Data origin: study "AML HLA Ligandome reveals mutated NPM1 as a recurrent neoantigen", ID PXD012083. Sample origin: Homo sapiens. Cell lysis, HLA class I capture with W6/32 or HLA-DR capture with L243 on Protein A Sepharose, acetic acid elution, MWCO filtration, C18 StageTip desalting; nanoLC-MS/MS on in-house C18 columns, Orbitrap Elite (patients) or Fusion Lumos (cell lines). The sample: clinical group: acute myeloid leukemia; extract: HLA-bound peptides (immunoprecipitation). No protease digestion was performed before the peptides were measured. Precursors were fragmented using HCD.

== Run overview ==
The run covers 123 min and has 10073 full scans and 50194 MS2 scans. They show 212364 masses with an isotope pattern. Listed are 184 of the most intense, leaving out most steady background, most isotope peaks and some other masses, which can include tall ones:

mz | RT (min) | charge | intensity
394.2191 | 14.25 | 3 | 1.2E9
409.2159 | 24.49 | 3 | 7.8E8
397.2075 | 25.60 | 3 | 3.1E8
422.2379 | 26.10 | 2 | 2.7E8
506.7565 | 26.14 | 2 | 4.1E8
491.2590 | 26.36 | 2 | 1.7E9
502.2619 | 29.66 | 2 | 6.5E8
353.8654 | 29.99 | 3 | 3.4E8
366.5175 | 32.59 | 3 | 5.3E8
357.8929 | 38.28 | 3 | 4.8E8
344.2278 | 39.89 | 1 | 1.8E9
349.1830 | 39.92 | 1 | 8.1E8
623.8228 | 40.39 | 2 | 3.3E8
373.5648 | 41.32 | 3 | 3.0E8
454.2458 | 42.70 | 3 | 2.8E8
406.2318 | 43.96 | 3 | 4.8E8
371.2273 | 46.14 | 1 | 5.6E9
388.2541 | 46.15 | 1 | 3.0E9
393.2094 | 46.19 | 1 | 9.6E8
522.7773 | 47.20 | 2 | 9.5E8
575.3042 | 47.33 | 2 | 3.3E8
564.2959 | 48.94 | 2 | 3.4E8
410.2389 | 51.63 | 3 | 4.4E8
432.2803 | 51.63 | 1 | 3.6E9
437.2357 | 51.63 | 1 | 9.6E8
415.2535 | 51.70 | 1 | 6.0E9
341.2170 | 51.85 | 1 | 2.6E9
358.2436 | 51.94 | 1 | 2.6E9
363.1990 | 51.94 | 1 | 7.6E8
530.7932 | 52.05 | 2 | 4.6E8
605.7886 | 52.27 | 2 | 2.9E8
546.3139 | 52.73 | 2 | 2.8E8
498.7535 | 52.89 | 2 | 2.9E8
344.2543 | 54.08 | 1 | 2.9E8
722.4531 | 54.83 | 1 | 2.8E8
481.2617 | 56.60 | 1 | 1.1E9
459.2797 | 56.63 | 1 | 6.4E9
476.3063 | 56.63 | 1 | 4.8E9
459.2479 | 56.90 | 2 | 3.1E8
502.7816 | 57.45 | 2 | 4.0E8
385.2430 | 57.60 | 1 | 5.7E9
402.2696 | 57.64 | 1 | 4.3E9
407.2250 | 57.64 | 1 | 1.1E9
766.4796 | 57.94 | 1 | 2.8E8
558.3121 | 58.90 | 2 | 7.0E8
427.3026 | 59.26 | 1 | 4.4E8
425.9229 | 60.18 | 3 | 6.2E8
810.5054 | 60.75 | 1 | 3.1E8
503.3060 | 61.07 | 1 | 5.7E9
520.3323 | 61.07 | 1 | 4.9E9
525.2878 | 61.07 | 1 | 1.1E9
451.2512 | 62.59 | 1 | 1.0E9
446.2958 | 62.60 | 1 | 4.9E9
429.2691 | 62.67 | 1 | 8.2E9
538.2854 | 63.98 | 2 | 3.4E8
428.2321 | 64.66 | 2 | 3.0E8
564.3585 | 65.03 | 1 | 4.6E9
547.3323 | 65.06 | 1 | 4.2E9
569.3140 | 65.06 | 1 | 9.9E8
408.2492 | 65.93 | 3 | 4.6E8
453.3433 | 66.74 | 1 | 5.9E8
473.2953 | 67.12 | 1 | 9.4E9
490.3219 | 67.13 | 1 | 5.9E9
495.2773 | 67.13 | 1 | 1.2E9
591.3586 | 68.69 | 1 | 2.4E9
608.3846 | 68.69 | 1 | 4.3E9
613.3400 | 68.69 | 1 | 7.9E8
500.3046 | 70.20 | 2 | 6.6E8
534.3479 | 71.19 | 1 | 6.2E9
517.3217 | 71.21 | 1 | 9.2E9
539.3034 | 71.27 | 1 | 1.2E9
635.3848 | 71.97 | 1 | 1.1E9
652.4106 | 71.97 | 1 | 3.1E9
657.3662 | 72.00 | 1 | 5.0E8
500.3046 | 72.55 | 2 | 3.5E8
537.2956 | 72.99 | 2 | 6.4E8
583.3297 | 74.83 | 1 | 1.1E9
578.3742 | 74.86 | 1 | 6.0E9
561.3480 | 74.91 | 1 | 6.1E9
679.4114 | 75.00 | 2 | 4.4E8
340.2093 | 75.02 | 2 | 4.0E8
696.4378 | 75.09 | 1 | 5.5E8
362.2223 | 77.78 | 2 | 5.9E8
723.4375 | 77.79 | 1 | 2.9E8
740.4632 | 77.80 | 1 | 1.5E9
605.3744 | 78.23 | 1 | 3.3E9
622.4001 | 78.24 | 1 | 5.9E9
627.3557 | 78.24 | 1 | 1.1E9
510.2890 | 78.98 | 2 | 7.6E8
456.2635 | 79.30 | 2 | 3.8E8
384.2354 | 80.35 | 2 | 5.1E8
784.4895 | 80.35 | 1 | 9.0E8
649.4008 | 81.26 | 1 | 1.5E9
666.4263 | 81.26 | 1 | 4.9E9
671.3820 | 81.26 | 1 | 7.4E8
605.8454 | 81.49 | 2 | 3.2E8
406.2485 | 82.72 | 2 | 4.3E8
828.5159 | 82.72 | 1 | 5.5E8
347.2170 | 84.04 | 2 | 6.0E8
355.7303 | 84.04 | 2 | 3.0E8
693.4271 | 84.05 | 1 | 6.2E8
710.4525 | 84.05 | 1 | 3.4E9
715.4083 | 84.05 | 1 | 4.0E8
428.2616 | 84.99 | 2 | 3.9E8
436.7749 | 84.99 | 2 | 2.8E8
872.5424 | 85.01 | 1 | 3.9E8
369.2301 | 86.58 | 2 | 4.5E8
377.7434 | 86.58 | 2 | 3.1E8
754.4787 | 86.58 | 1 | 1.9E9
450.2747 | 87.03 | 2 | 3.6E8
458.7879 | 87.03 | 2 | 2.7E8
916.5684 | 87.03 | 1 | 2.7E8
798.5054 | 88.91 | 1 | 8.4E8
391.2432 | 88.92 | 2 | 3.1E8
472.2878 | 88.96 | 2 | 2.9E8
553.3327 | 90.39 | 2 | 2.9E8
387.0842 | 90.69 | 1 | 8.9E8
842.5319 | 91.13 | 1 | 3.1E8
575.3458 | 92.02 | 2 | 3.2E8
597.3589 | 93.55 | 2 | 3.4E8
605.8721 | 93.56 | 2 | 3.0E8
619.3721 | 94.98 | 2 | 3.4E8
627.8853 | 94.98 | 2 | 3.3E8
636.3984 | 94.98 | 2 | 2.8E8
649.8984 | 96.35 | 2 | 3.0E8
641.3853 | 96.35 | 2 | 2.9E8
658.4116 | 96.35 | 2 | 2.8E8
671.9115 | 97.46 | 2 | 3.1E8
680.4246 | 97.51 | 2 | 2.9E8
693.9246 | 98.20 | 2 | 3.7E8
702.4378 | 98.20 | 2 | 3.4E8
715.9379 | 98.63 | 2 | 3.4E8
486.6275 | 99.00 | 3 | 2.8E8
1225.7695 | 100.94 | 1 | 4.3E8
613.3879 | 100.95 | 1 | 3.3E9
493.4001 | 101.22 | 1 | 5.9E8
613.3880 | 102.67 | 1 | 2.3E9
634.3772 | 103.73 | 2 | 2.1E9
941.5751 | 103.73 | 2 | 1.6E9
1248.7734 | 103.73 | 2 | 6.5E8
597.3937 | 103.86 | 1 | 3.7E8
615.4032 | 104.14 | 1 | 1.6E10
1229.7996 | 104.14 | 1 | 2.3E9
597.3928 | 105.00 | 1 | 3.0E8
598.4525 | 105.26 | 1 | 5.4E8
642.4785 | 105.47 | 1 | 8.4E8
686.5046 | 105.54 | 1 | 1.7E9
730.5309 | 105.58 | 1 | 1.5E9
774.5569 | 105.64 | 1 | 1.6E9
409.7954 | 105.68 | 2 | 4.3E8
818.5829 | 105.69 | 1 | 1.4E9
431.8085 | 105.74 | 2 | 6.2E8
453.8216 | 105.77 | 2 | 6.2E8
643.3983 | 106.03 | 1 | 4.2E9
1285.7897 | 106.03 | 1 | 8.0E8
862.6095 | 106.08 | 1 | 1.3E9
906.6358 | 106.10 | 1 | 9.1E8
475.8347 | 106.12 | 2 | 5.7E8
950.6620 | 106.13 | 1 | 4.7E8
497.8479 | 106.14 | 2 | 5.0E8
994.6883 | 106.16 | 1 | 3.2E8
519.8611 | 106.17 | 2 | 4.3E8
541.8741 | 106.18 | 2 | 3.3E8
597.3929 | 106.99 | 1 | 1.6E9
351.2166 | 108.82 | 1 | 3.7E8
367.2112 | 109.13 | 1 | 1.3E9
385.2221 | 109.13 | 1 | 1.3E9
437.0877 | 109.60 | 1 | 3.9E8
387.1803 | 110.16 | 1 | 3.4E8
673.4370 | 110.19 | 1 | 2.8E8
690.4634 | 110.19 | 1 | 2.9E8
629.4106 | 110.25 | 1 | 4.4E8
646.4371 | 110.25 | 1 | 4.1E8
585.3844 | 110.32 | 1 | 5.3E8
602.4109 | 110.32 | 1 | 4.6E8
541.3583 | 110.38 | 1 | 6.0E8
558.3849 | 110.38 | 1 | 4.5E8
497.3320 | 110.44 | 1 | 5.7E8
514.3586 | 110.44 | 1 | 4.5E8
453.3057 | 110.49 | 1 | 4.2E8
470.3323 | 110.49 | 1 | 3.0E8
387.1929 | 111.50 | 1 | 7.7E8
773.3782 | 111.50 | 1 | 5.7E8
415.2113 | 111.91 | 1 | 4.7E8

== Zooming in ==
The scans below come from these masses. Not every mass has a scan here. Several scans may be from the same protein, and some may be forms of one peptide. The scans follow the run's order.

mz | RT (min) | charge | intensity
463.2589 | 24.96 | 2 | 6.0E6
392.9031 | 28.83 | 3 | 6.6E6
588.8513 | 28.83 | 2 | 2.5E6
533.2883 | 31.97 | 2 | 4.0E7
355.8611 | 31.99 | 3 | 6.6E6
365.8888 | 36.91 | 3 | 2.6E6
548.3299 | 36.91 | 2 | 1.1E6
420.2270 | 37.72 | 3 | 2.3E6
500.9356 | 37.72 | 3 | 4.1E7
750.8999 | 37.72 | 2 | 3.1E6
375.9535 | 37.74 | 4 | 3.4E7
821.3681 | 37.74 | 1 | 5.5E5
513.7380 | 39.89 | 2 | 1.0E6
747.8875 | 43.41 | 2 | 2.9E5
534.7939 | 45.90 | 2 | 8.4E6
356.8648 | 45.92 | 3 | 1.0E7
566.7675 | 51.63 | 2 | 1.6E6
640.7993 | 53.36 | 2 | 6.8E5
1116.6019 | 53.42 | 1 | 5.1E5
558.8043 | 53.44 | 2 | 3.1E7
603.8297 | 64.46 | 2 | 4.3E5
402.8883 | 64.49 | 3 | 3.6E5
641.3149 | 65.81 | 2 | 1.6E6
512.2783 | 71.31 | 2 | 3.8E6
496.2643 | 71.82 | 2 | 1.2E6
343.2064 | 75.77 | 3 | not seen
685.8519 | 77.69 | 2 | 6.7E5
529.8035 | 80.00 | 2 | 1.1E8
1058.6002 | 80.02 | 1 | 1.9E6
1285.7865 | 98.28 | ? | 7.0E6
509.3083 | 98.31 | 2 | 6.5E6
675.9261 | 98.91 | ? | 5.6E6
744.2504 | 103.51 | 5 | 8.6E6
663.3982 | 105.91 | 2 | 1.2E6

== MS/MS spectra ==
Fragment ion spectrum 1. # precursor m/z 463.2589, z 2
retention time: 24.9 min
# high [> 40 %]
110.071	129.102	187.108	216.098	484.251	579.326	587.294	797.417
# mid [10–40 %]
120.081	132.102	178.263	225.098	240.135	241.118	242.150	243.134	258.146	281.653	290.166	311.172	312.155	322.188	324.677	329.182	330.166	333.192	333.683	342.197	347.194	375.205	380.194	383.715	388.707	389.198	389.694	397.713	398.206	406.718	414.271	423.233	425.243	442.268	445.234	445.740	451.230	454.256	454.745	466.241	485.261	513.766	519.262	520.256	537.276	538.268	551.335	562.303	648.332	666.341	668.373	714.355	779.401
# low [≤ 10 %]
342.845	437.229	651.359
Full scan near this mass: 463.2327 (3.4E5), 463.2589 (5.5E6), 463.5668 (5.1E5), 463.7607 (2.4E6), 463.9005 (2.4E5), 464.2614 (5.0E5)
Peaks accounted for: y1 +L = 132.102; y3 +SQ = 347.194; y4 +H = 484.251; y6 +AI = 668.373; y7 +E = 797.417; b2 +KE = 258.146; b3 +A = 329.182; b4 +I = 442.268; b5 +H = 579.326; b5²⁺ = 290.166; b6²⁺ +S = 333.683; b7²⁺ +Q = 397.713; y2-H2O = 242.150; y2-NH3 = 243.134; y3-NH3 = 330.166; y4-H2O = 466.241; y7-H2O = 779.401; b2-H2O = 240.135; b2-NH3 = 241.118; b3-H2O = 311.172; b3-NH3 = 312.155; b4-NH3 = 425.243; b5-NH3 = 562.303; b5-NH3²⁺ = 281.653; b6-H2O²⁺ = 324.677; b7-H2O²⁺ = 388.707; b7-NH3²⁺ = 389.198; a4 = 414.271; a5 = 551.335; p-H2O²⁺ = 454.256; p-NH3²⁺ = 454.745; internal-SQ = 216.098; internal-HS = 225.098; internal-AIH = 322.188; internal-EAIH = 451.230; H immonium = 110.071
Shortlist:
1. KEAIHSQL (confidence 0.99)

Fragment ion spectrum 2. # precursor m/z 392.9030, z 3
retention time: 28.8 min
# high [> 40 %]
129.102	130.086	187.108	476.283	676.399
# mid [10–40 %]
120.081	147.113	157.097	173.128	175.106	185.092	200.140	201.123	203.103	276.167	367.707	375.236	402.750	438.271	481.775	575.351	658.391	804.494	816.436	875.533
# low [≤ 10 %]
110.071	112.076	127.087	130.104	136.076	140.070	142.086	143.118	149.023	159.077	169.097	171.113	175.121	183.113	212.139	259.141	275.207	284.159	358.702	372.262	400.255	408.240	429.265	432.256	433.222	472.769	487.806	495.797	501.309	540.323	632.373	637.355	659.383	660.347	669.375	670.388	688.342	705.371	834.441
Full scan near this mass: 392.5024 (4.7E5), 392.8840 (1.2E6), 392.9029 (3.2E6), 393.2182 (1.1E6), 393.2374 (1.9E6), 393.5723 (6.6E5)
Peaks accounted for: y1 +R = 175.121; y2 +T = 276.167; y3 +V = 375.236; y4 +T = 476.283; y5 +V = 575.351; y6 +T = 676.399; y7 +K = 804.494; y7²⁺ = 402.750; y8 +A = 875.533; y8²⁺ = 438.271; y9²⁺ +V = 487.806; b2 +TT = 203.103; b5 +VAK = 501.309; y2-NH3 = 259.141; y6-H2O = 658.391; y8-H2O²⁺ = 429.265; b2-H2O = 185.092; b3-H2O = 284.159; a2 = 175.106; internal-VA-CO = 143.118; internal-VA = 171.113; internal-TV-CO = 173.128; internal-TV-H2O = 183.113; internal-AK = 200.140; internal-TV = 201.123; internal-TVAK = 400.255
Shortlist:
1. TTVAKTVTVTR (confidence 0.99)

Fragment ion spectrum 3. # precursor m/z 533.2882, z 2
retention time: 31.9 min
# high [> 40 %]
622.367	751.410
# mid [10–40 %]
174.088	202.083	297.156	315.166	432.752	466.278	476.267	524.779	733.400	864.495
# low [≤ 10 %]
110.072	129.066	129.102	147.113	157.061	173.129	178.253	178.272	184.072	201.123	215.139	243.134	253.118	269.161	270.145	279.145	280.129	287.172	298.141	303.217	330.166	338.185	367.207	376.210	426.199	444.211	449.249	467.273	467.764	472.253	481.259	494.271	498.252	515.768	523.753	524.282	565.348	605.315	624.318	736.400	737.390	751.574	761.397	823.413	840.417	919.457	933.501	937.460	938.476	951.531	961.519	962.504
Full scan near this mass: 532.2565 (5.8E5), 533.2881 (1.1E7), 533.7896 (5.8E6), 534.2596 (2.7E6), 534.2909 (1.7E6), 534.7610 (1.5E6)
Peaks accounted for: y1 +K = 147.113; y2 +R = 303.217; y3 +Y = 466.278; y4 +V = 565.348; y5 +G = 622.367; y6 +E = 751.410; y6²⁺ = 376.210; y7 +I = 864.495; y7²⁺ = 432.752; y8 +S = 951.531; y8²⁺ = 476.267; b2 +NS = 202.083; b3 +I = 315.166; b4 +E = 444.211; b8 = 919.457; y1-H2O = 129.102; y3-NH3 = 449.249; y6-H2O = 733.400; y6-H2O²⁺ = 367.207; b2-H2O = 184.072; b3-H2O = 297.156; b3-NH3 = 298.141; b4-H2O = 426.199; a2 = 174.088; a3 = 287.172; p-H2O²⁺ = 524.282; p-NH3²⁺ = 524.779; internal-SI-CO = 173.129; internal-SI = 201.123; internal-IE-CO = 215.139; internal-IE = 243.134; internal-SIE = 330.166
Shortlist:
1. NSIEGVYRK (confidence 0.99)

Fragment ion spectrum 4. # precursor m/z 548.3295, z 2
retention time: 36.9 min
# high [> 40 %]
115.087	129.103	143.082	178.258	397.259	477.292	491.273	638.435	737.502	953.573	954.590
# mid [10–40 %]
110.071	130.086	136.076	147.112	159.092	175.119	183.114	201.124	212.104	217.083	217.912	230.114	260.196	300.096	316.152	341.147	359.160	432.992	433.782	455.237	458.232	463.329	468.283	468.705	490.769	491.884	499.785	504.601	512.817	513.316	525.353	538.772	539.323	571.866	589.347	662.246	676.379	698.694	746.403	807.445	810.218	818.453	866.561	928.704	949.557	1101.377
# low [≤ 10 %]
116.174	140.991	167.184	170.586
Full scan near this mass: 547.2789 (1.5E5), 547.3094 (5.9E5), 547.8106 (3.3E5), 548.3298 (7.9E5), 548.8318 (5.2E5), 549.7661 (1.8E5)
Peaks accounted for: y1 +K = 147.112; y2 +L = 260.196; y3 +H = 397.259; y4 +K = 525.353; y5 +L = 638.435; y6 +V = 737.502; y7 +E = 866.561; y7²⁺ = 433.782; y8 +S = 953.573; y8²⁺ = 477.292; y9²⁺ +A = 512.817; b2 +AA = 143.082; b3 +S = 230.114; b4 +E = 359.160; b5 +V = 458.232; b9 = 949.557; y1-H2O = 129.103; y1-NH3 = 130.086; y8-H2O²⁺ = 468.283; b3-H2O = 212.104; b4-H2O = 341.147; b8-H2O = 818.453; a2 = 115.087; p-H2O²⁺ = 539.323; internal-SE = 217.083; internal-SEV = 316.152; H immonium = 110.071; y9²⁺ 13C = 513.316
Shortlist:
1. AASEVLKHLK (confidence 0.99)

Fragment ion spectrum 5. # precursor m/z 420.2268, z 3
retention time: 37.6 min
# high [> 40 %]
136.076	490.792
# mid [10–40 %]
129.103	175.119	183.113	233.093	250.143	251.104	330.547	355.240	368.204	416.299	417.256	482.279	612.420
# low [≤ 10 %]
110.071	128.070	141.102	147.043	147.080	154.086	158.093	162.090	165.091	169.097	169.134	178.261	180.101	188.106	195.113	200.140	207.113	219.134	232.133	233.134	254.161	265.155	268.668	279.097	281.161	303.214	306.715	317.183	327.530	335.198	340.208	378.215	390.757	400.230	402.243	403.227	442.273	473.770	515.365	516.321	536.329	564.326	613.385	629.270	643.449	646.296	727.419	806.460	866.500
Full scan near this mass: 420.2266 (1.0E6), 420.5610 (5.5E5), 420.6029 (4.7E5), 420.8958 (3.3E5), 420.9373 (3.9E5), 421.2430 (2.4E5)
Peaks accounted for: y1 +R = 175.119; y2 +K = 303.214; y3 +N = 417.256; y4 +V = 516.321; y5 +P = 613.385; y6 +N = 727.419; y8²⁺ +PR = 490.792; y8³⁺ = 327.530; b2 +YD = 279.097; b5 +PRN = 646.296; y1-NH3 = 158.093; y3-NH3 = 400.230; y7-NH3 = 866.500; y8-NH3²⁺ = 482.279; b5-NH3 = 629.270; a2 = 251.104; internal-PR = 254.161; internal-PRN = 368.204; internal-PRNPV = 564.326; Y immonium = 136.076
Shortlist:
1. YDPRNPVNKR (confidence 0.99)

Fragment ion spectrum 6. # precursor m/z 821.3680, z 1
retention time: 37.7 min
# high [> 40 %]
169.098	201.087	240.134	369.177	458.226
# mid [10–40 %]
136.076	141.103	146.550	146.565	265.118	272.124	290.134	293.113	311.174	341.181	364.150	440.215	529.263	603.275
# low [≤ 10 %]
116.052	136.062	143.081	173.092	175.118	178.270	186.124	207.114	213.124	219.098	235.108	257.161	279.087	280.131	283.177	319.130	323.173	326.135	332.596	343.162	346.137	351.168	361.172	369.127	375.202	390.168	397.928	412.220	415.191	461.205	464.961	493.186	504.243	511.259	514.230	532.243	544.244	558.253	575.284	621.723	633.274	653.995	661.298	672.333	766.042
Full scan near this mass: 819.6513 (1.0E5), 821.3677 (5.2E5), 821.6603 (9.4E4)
Peaks accounted for: y2 +EA = 219.098; y3 +A = 290.134; y4 +A = 361.172; y5 +P = 458.226; y6 +A = 529.263; b2 +YE = 293.113; b3 +A = 364.150; b4 +P = 461.205; b5 +A = 532.243; b6 +A = 603.275; y2-H2O = 201.087; y3-H2O = 272.124; y4-H2O = 343.162; y5-H2O = 440.215; b5-H2O = 514.230; a2 = 265.118; a5 = 504.243; a6 = 575.284; internal-APA = 240.134; internal-APAA = 311.174; internal-EAPA = 369.177; Y immonium = 136.076
Shortlist:
1. YEAPAAEA (confidence 0.98)

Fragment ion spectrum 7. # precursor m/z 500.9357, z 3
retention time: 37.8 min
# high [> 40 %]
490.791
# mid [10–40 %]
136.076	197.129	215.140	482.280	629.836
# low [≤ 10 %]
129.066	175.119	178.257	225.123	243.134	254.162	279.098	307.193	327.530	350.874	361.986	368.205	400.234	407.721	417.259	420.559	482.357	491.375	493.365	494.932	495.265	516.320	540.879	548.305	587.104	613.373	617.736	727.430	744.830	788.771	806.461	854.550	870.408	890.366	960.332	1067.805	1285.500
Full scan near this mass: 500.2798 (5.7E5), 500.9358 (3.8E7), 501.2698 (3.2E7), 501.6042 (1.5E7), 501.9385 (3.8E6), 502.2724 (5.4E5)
Against scan 5, this peptide measures about 242.13 Da heavier. Shared peaks include that scan's y1, y3, y4, y5 and y8²⁺.
Peaks accounted for: y1 +R = 175.119; y3 +NK = 417.259; y4 +V = 516.320; y5 +P = 613.373; y5²⁺ = 307.193; y8²⁺ +PRN = 490.791; y9²⁺ +D = 548.305; y10²⁺ +Y = 629.836; b2 +EI = 243.134; y3-NH3 = 400.234; y8-NH3²⁺ = 482.280; b2-H2O = 225.123; b7-H2O = 870.408; a2 = 215.140; p-H2O³⁺ = 494.932; p-NH3³⁺ = 495.265; internal-PV = 197.129; internal-PR = 254.162; internal-YD = 279.098; internal-PRN = 368.205; Y immonium = 136.076
Shortlist:
1. EIYDPRNPVNKR (confidence 0.99)

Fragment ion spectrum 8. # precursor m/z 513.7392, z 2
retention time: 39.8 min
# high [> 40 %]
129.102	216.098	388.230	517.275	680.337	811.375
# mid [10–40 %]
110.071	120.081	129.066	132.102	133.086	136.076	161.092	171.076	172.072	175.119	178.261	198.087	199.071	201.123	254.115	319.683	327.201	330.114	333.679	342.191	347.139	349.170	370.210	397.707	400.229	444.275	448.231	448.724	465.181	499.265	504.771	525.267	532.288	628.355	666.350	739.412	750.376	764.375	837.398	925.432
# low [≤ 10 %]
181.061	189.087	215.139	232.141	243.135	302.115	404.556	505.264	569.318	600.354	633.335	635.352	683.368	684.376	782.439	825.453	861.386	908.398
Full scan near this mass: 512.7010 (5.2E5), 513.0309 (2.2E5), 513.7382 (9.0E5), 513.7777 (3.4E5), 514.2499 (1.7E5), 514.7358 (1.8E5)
Peaks accounted for: y1 +R = 175.119; y2 +G = 232.141; y4 +GV = 388.230; y5 +E = 517.275; y6 +Y = 680.337; y7 +M = 811.375; b2 +TN = 216.098; b3 +M = 347.139; y5-H2O = 499.265; y8-NH3 = 908.398; b2-H2O = 198.087; b2-NH3 = 199.071; b3-NH3 = 330.114; Y immonium = 136.076
Shortlist:
1. TNMYEGVGR (confidence 0.99)

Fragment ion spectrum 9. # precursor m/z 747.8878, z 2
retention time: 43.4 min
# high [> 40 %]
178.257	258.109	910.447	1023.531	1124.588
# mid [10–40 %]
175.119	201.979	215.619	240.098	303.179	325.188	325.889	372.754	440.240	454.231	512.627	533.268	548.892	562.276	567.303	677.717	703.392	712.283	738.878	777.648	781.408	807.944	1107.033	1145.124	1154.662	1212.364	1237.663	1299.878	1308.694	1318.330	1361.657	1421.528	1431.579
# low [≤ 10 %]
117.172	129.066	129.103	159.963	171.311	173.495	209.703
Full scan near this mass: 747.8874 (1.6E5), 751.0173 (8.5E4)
Peaks accounted for: y1 +R = 175.119; y2 +Q = 303.179; y3 +H = 440.240; y6 +NQV = 781.408; y7 +E = 910.447; y8 +L = 1023.531; y9 +T = 1124.588; y10 +I = 1237.663; b2 +EQ = 258.109; b2-H2O = 240.098; b4-H2O = 454.231; b5-H2O = 567.303; p-H2O²⁺ = 738.878
Shortlist:
1. EQITLENQVHQR (confidence 0.99)

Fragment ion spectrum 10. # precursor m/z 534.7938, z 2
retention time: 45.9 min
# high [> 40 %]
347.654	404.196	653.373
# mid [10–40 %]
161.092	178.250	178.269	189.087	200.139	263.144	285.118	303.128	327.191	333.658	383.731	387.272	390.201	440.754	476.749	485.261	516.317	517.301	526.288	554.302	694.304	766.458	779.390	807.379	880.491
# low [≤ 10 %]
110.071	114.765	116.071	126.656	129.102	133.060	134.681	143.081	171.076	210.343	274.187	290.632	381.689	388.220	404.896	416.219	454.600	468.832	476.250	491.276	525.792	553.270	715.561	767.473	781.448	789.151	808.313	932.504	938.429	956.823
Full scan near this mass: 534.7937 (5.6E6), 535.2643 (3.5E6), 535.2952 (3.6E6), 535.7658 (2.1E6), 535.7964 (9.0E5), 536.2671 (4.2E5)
Peaks accounted for: y2 +RV = 274.187; y3 +L = 387.272; y4 +E = 516.317; y5 +H = 653.373; y5²⁺ = 327.191; y6 +I = 766.458; y6²⁺ = 383.731; y7 +N = 880.491; y7²⁺ = 440.754; y8²⁺ +T = 491.276; b2 +ST = 189.087; b3 +N = 303.128; b4 +I = 416.219; b5 +H = 553.270; b8²⁺ +ELR = 476.250; b2-H2O = 171.076; b3-H2O = 285.118; a2 = 161.092; a4 = 388.220; p-H2O²⁺ = 525.792; p-NH3²⁺ = 526.288; H immonium = 110.071
Shortlist:
1. STNIHELRV (confidence 0.99)

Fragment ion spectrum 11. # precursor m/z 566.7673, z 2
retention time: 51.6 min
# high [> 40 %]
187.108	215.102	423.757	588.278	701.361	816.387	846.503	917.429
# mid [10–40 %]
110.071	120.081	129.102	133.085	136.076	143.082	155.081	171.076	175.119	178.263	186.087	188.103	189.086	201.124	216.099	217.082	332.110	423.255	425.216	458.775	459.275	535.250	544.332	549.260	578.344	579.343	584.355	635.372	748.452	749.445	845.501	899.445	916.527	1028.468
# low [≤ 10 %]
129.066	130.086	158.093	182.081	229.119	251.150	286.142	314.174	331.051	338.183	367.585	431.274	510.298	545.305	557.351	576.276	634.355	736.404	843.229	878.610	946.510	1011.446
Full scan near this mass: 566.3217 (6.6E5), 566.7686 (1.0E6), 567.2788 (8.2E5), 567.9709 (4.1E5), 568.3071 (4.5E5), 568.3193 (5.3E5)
Peaks accounted for: y1 +R = 175.119; y2 +Y = 338.183; y3 +S = 425.216; y4 +Y = 588.278; y5 +L = 701.361; y6 +D = 816.387; y7 +T = 917.429; b2 +NT = 216.099; y1-NH3 = 158.093; a2 = 188.103; Y immonium = 136.076
Shortlist:
1. NTTDLYSYR (confidence 0.99)

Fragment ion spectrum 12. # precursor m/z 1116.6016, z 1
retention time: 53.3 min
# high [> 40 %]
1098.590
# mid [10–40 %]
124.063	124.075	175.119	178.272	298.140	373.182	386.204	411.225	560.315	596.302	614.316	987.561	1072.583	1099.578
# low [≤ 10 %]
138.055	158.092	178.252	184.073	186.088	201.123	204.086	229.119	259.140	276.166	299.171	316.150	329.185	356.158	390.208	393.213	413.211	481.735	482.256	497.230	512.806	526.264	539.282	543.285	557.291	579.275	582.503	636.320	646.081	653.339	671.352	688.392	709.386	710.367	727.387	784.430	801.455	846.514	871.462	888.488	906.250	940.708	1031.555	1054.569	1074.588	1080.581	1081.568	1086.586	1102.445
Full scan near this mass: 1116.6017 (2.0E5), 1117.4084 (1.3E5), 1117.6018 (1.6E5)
Peaks accounted for: y1 +R = 175.119; y2 +T = 276.166; y3 +N = 390.208; y5 +GI = 560.315; y7 +LQ = 801.455; y8 +S = 888.488; y9 +V = 987.561; b2 +EV = 229.119; b3 +S = 316.150; b5 +LQ = 557.291; b6 +G = 614.316; y5-NH3 = 543.285; y6-NH3 = 671.352; y7-NH3 = 784.430; y8-NH3 = 871.462; b5-H2O = 539.282; b6-H2O = 596.302; b7-H2O = 709.386; b7-NH3 = 710.367; a2 = 201.123; p-H2O = 1098.590; p-NH3 = 1099.578; internal-QG-CO = 158.092; internal-QG = 186.088; internal-LQG = 299.171; internal-SLQG = 386.204; internal-QGIN = 413.211
Shortlist:
1. EVSLQGINTR (confidence 0.99)

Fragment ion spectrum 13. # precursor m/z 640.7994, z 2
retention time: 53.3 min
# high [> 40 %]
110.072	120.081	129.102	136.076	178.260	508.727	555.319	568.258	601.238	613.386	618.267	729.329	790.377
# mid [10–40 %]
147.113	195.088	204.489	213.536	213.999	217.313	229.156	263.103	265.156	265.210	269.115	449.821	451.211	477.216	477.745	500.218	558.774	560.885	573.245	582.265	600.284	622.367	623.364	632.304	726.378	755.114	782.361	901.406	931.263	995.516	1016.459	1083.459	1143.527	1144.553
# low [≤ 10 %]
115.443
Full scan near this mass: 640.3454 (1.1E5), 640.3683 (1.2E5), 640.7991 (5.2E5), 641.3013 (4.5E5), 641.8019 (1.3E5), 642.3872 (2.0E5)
Peaks accounted for: y2 +FV = 265.156; y10 = 1143.527; b2 +HG = 195.088; b5 +DQY = 601.238; b6 +K = 729.329; b8 +AT = 901.406; b8²⁺ = 451.211; b9 +D = 1016.459; b9²⁺ = 508.727; b10²⁺ +F = 582.265; b7-H2O = 782.361; b9-NH3²⁺ = 500.218; b10-H2O²⁺ = 573.245; internal-DF = 263.103; H immonium = 110.072; F immonium = 120.081; Y immonium = 136.076
Shortlist:
1. HGDQYKATDFV (confidence 0.99)

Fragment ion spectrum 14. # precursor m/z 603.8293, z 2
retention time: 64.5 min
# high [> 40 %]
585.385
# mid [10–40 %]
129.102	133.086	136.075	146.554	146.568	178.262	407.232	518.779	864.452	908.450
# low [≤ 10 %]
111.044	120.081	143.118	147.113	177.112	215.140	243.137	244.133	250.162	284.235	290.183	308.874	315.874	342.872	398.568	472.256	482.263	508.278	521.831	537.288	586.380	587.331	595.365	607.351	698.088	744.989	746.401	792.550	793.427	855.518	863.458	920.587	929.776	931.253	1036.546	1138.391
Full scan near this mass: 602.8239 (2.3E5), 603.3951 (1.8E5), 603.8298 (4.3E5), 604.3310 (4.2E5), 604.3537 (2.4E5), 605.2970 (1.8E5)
Peaks accounted for: y1 +K = 147.113; y3 +PY = 407.232; y4 +T = 508.278; y5 +V = 607.351; y6 +W = 793.427; y7 +D = 908.450; y8 +K = 1036.546; y8²⁺ = 518.779; y1-H2O = 129.102; a2 = 143.118; Y immonium = 136.075
Shortlist:
1. GIKDWVTPYK (confidence 0.99)

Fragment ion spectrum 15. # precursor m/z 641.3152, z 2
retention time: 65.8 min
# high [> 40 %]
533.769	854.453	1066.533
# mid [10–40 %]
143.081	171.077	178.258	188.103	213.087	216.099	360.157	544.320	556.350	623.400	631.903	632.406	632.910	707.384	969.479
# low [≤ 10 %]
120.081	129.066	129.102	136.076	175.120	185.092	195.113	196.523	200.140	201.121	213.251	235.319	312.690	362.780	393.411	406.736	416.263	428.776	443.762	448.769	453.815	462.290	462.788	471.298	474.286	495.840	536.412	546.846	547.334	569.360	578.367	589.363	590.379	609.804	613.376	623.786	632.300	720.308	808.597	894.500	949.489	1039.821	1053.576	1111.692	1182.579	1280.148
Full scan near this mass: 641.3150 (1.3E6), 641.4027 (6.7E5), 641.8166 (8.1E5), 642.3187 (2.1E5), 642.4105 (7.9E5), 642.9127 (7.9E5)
Peaks accounted for: y1 +R = 175.120; y3 +QL = 416.263; y4 +Q = 544.320; y5 +Y = 707.384; y6 +F = 854.453; y7 +D = 969.479; y8 +P = 1066.533; y8²⁺ = 533.769; b2 +NT = 216.099; b6-H2O = 720.308; a2 = 188.103; internal-PD-CO = 185.092; internal-PD = 213.087; internal-PDF = 360.157; F immonium = 120.081; Y immonium = 136.076
Shortlist:
1. NTPDFYQQLR (confidence 0.99)

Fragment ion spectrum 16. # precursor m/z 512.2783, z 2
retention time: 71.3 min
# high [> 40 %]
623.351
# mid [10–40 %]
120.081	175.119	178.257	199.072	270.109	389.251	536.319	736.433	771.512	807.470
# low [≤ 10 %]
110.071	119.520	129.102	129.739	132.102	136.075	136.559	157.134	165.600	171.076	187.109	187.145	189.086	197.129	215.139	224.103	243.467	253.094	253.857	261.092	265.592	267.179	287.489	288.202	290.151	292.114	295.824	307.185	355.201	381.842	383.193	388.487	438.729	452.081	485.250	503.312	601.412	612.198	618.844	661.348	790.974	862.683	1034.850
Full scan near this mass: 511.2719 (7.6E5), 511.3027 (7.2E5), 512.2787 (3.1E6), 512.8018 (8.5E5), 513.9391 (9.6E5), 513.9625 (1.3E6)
Peaks accounted for: y1 +R = 175.119; y2 +I = 288.202; y3 +T = 389.251; y4 +F = 536.319; y5 +S = 623.351; y6 +L = 736.433; y7 +A = 807.470; b2-H2O = 199.072; b3-H2O = 270.109; b4-H2O = 383.193; a2 = 189.086; internal-TI-CO = 187.145; internal-TI-H2O = 197.129; internal-TI = 215.139; F immonium = 120.081
Shortlist:
1. ESALSFTIR (confidence 0.99)

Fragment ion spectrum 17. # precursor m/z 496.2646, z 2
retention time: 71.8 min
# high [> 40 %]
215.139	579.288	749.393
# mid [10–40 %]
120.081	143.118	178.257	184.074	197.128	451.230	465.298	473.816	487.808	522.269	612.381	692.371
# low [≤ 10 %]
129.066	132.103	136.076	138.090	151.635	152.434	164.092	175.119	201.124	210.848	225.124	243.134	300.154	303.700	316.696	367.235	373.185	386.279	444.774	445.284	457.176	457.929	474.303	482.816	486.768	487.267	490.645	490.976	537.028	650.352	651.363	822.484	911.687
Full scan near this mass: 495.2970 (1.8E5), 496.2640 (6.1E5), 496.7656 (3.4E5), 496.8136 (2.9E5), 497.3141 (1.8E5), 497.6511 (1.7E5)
Peaks accounted for: y1 +R = 175.119; y3 +FE = 451.230; y4 +A = 522.269; y5 +G = 579.288; y6 +L = 692.371; y7 +G = 749.393; b2 +EI = 243.134; b3 +G = 300.154; b2-H2O = 225.124; a2 = 215.139; internal-GA = 129.066; F immonium = 120.081
Shortlist:
1. EIGLGAFER (confidence 0.99)

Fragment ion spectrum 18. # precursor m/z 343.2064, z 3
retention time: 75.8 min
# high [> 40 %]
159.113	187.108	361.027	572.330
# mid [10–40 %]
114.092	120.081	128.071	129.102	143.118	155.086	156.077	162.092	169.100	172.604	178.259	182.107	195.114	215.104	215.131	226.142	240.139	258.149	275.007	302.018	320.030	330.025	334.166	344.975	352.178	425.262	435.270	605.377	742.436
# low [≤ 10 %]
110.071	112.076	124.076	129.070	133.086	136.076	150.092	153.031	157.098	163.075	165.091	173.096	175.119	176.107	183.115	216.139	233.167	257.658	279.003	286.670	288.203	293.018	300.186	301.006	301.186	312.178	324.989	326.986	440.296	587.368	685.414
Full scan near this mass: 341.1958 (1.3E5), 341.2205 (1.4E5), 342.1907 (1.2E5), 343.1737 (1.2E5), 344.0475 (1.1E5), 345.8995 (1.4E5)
Peaks accounted for: y1 +H = 156.077; y2 +R = 312.178; y3 +L = 425.262; y4 +F = 572.330; y4²⁺ = 286.670; y5 +L = 685.414; y6 +G = 742.436; b2 +SV = 187.108; b2-H2O = 169.100; a2 = 159.113; H immonium = 110.071; F immonium = 120.081
Shortlist:
1. SVVGLFLRH (confidence 0.99)

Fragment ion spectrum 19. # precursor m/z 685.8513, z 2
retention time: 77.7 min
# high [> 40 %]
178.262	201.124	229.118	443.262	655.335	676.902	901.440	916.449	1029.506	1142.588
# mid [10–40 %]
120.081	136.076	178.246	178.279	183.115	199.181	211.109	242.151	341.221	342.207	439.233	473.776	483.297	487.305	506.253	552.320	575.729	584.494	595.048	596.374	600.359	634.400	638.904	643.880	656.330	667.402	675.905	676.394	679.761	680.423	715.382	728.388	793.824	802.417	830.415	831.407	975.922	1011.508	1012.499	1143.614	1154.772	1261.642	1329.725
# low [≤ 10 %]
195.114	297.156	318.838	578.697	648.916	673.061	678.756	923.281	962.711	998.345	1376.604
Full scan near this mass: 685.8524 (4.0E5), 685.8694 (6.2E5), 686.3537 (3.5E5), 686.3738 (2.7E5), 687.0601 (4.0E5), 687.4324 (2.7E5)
Peaks accounted for: y3 +YTR = 439.233; y4 +L = 552.320; y5 +Y = 715.382; y6 +D = 830.415; y7 +A = 901.440; y8 +Q = 1029.506; y9 +I = 1142.588; b2 +DI = 229.118; b3 +I = 342.207; b6 +QAD = 656.330; y8-H2O = 1011.508; y8-NH3 = 1012.499; y8-H2O²⁺ = 506.253; b2-H2O = 211.109; a2 = 201.124; Y immonium = 136.076
Shortlist:
1. DIIQADYLYTR (confidence 0.99)

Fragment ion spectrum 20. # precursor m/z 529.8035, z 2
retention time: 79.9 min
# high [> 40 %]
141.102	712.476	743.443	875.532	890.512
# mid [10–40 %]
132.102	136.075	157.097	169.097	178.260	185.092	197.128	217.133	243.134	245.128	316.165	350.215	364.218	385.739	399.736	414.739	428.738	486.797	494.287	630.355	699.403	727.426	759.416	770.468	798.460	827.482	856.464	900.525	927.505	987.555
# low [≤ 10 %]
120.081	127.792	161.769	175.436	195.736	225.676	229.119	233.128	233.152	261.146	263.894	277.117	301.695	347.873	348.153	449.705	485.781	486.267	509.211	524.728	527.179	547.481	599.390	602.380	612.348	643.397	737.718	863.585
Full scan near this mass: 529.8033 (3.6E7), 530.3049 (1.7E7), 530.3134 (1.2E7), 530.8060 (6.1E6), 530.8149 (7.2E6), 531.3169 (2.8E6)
Peaks accounted for: y1 +L = 132.102; y2 +E = 261.146; y5 +RNV = 630.355; y6 +L = 743.443; y7 +F = 890.512; y8 +P = 987.555; y8²⁺ = 494.287; b2 +AP = 169.097; b3 +F = 316.165; b6 +LRN = 699.403; b7 +V = 798.460; b7²⁺ = 399.736; b8 +E = 927.505; y2-H2O = 243.134; y5-H2O = 612.348; a2 = 141.102; a7 = 770.468; internal-PF-CO = 217.133; internal-VE = 229.119; internal-PF = 245.128; internal-PFLRNV = 727.426; F immonium = 120.081
Shortlist:
1. APFLRNVEL (confidence 0.99)

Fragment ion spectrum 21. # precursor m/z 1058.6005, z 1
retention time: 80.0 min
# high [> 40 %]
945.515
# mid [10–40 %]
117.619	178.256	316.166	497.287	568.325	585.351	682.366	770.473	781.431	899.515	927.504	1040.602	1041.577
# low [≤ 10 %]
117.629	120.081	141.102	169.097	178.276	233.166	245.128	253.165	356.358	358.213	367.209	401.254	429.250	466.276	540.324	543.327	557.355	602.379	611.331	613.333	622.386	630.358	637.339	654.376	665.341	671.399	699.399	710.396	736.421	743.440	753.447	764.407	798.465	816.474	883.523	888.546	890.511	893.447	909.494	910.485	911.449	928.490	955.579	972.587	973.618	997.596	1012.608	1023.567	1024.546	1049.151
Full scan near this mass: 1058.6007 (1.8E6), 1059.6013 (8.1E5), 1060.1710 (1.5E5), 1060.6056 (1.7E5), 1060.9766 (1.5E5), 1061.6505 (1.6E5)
The same neutral mass as scan 20, at another charge and at about the same time. Recurring here: that scan's b2, b3, b6, b7, b8, y5, y6 and y7.
Peaks accounted for: y5 = 630.358; y6 +L = 743.440; y7 +F = 890.511; b2 +AP = 169.097; b3 +F = 316.166; b4 +L = 429.250; b5 +R = 585.351; b6 +N = 699.399; b7 +V = 798.465; b8 +E = 927.504; y5-NH3 = 613.333; b5-NH3 = 568.325; b6-NH3 = 682.366; b7-NH3 = 781.431; b8-H2O = 909.494; b8-NH3 = 910.485; a2 = 141.102; a4 = 401.254; a5 = 557.355; a6 = 671.399; a8 = 899.515; p-NH3 = 1041.577; internal-PF = 245.128; internal-PFL = 358.213; F immonium = 120.081
Shortlist:
1. APFLRNVEL (confidence 0.99)

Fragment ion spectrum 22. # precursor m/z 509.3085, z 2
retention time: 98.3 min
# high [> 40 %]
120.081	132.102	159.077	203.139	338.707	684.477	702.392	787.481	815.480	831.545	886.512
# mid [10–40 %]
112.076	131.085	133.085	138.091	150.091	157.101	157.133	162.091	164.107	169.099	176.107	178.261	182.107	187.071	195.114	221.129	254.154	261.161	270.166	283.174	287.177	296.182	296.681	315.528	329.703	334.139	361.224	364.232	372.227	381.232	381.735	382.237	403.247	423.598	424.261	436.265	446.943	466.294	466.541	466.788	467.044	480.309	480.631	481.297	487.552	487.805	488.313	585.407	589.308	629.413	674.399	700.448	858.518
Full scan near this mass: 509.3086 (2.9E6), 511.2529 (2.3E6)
Peaks accounted for: y1 +L = 132.102; y2 +A = 203.139; y5 +RLI = 585.407; y6 +V = 684.477; y7 +F = 831.545; b2 +DA = 187.071; b3 +F = 334.139; b5 +VR = 589.308; b6 +L = 702.392; b7 +I = 815.480; b8 +A = 886.512; a2 = 159.077; a6 = 674.399; a7 = 787.481; a8 = 858.518; internal-FVR = 403.247; F immonium = 120.081
Shortlist:
1. DAFVRLIAL (confidence 0.99)

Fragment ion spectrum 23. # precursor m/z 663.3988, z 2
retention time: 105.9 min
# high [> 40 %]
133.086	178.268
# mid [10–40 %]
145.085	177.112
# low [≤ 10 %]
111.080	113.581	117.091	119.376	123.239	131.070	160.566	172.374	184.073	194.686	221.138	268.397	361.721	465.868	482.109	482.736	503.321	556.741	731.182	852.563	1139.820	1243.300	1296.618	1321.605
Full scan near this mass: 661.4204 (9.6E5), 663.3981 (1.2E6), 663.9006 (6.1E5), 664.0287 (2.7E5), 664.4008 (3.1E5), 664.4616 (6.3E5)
Peaks accounted for: no assignments
Shortlist: not identified

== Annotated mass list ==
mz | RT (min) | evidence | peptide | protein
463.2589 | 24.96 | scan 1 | KEAIHSQL | PFDN1
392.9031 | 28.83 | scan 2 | TTVAKTVTVTR | CNOT1
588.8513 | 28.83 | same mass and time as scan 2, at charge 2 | TTVAKTVTVTR | CNOT1
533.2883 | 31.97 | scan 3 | NSIEGVYRK | ANAPC5
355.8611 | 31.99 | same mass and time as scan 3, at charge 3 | NSIEGVYRK | ANAPC5
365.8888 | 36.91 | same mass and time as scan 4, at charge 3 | AASEVLKHLK | ANAPC5
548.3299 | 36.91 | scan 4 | AASEVLKHLK | ANAPC5
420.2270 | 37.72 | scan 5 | YDPRNPVNKR | CWC27
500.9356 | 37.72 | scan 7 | EIYDPRNPVNKR | CWC27
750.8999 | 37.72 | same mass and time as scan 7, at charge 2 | EIYDPRNPVNKR | CWC27
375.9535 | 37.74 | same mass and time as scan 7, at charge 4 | EIYDPRNPVNKR | CWC27
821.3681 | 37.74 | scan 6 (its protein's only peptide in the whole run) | YEAPAAEA | DGAT1 (rests on one peptide)
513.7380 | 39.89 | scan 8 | TNMYEGVGR | PFDN1
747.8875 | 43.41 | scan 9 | EQITLENQVHQR | EP400
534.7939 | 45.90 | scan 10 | STNIHELRV | PNPLA2
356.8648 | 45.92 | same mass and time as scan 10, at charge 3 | STNIHELRV | PNPLA2
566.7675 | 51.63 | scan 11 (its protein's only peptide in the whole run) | NTTDLYSYR | THADA (rests on one peptide)
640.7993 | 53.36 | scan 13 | HGDQYKATDFV | IDH2
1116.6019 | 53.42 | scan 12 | EVSLQGINTR | WASF2
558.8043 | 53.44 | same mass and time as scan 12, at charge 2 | EVSLQGINTR | WASF2
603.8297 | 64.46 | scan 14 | GIKDWVTPYK | ANAPC5
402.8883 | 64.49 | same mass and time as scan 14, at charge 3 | GIKDWVTPYK | ANAPC5
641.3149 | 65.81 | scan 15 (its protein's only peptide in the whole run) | NTPDFYQQLR | PDE3B (rests on one peptide)
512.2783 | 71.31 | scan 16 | ESALSFTIR | PNPLA2
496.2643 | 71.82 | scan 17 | EIGLGAFER | EML3
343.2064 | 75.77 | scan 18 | SVVGLFLRH | ANAPC5
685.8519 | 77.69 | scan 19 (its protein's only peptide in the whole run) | DIIQADYLYTR | FICD (rests on one peptide)
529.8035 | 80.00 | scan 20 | APFLRNVEL | CNOT1
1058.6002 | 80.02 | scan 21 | APFLRNVEL | CNOT1
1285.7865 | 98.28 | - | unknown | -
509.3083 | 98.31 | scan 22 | DAFVRLIAL | CNOT1
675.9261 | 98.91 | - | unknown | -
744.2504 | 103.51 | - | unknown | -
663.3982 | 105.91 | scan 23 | unknown | -

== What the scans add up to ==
- Scans 1 and 8: 2 peptides of Prefoldin subunit 1 (PFDN1, O60925). These scans cover residues 58-66 and 73-80 of its 122 residues.
- Scans 2, 20, 21 and 22: 3 peptides of CCR4-NOT transcription complex subunit 1 (CNOT1, A5YKK6). These scans cover residues 1046-1056, 1937-1945 and 2076-2084 of its 2376 residues.
- Scans 3, 4, 14 and 18: 4 peptides of Anaphase-promoting complex subunit 5 (ANAPC5, Q9UJX4). These scans cover residues 25-34, 130-138, 485-494 and 539-547 of its 755 residues.
- Scans 5 and 7: 2 peptides of Spliceosome-associated protein CWC27 homolog (CWC27, Q6UX04). These scans cover residues 445-456 of its 472 residues.
- Scans 10 and 16: 2 peptides of Patatin-like phospholipase domain-containing protein 2 (PNPLA2, Q96AD5). These scans cover residues 199-207 and 343-351 of its 504 residues.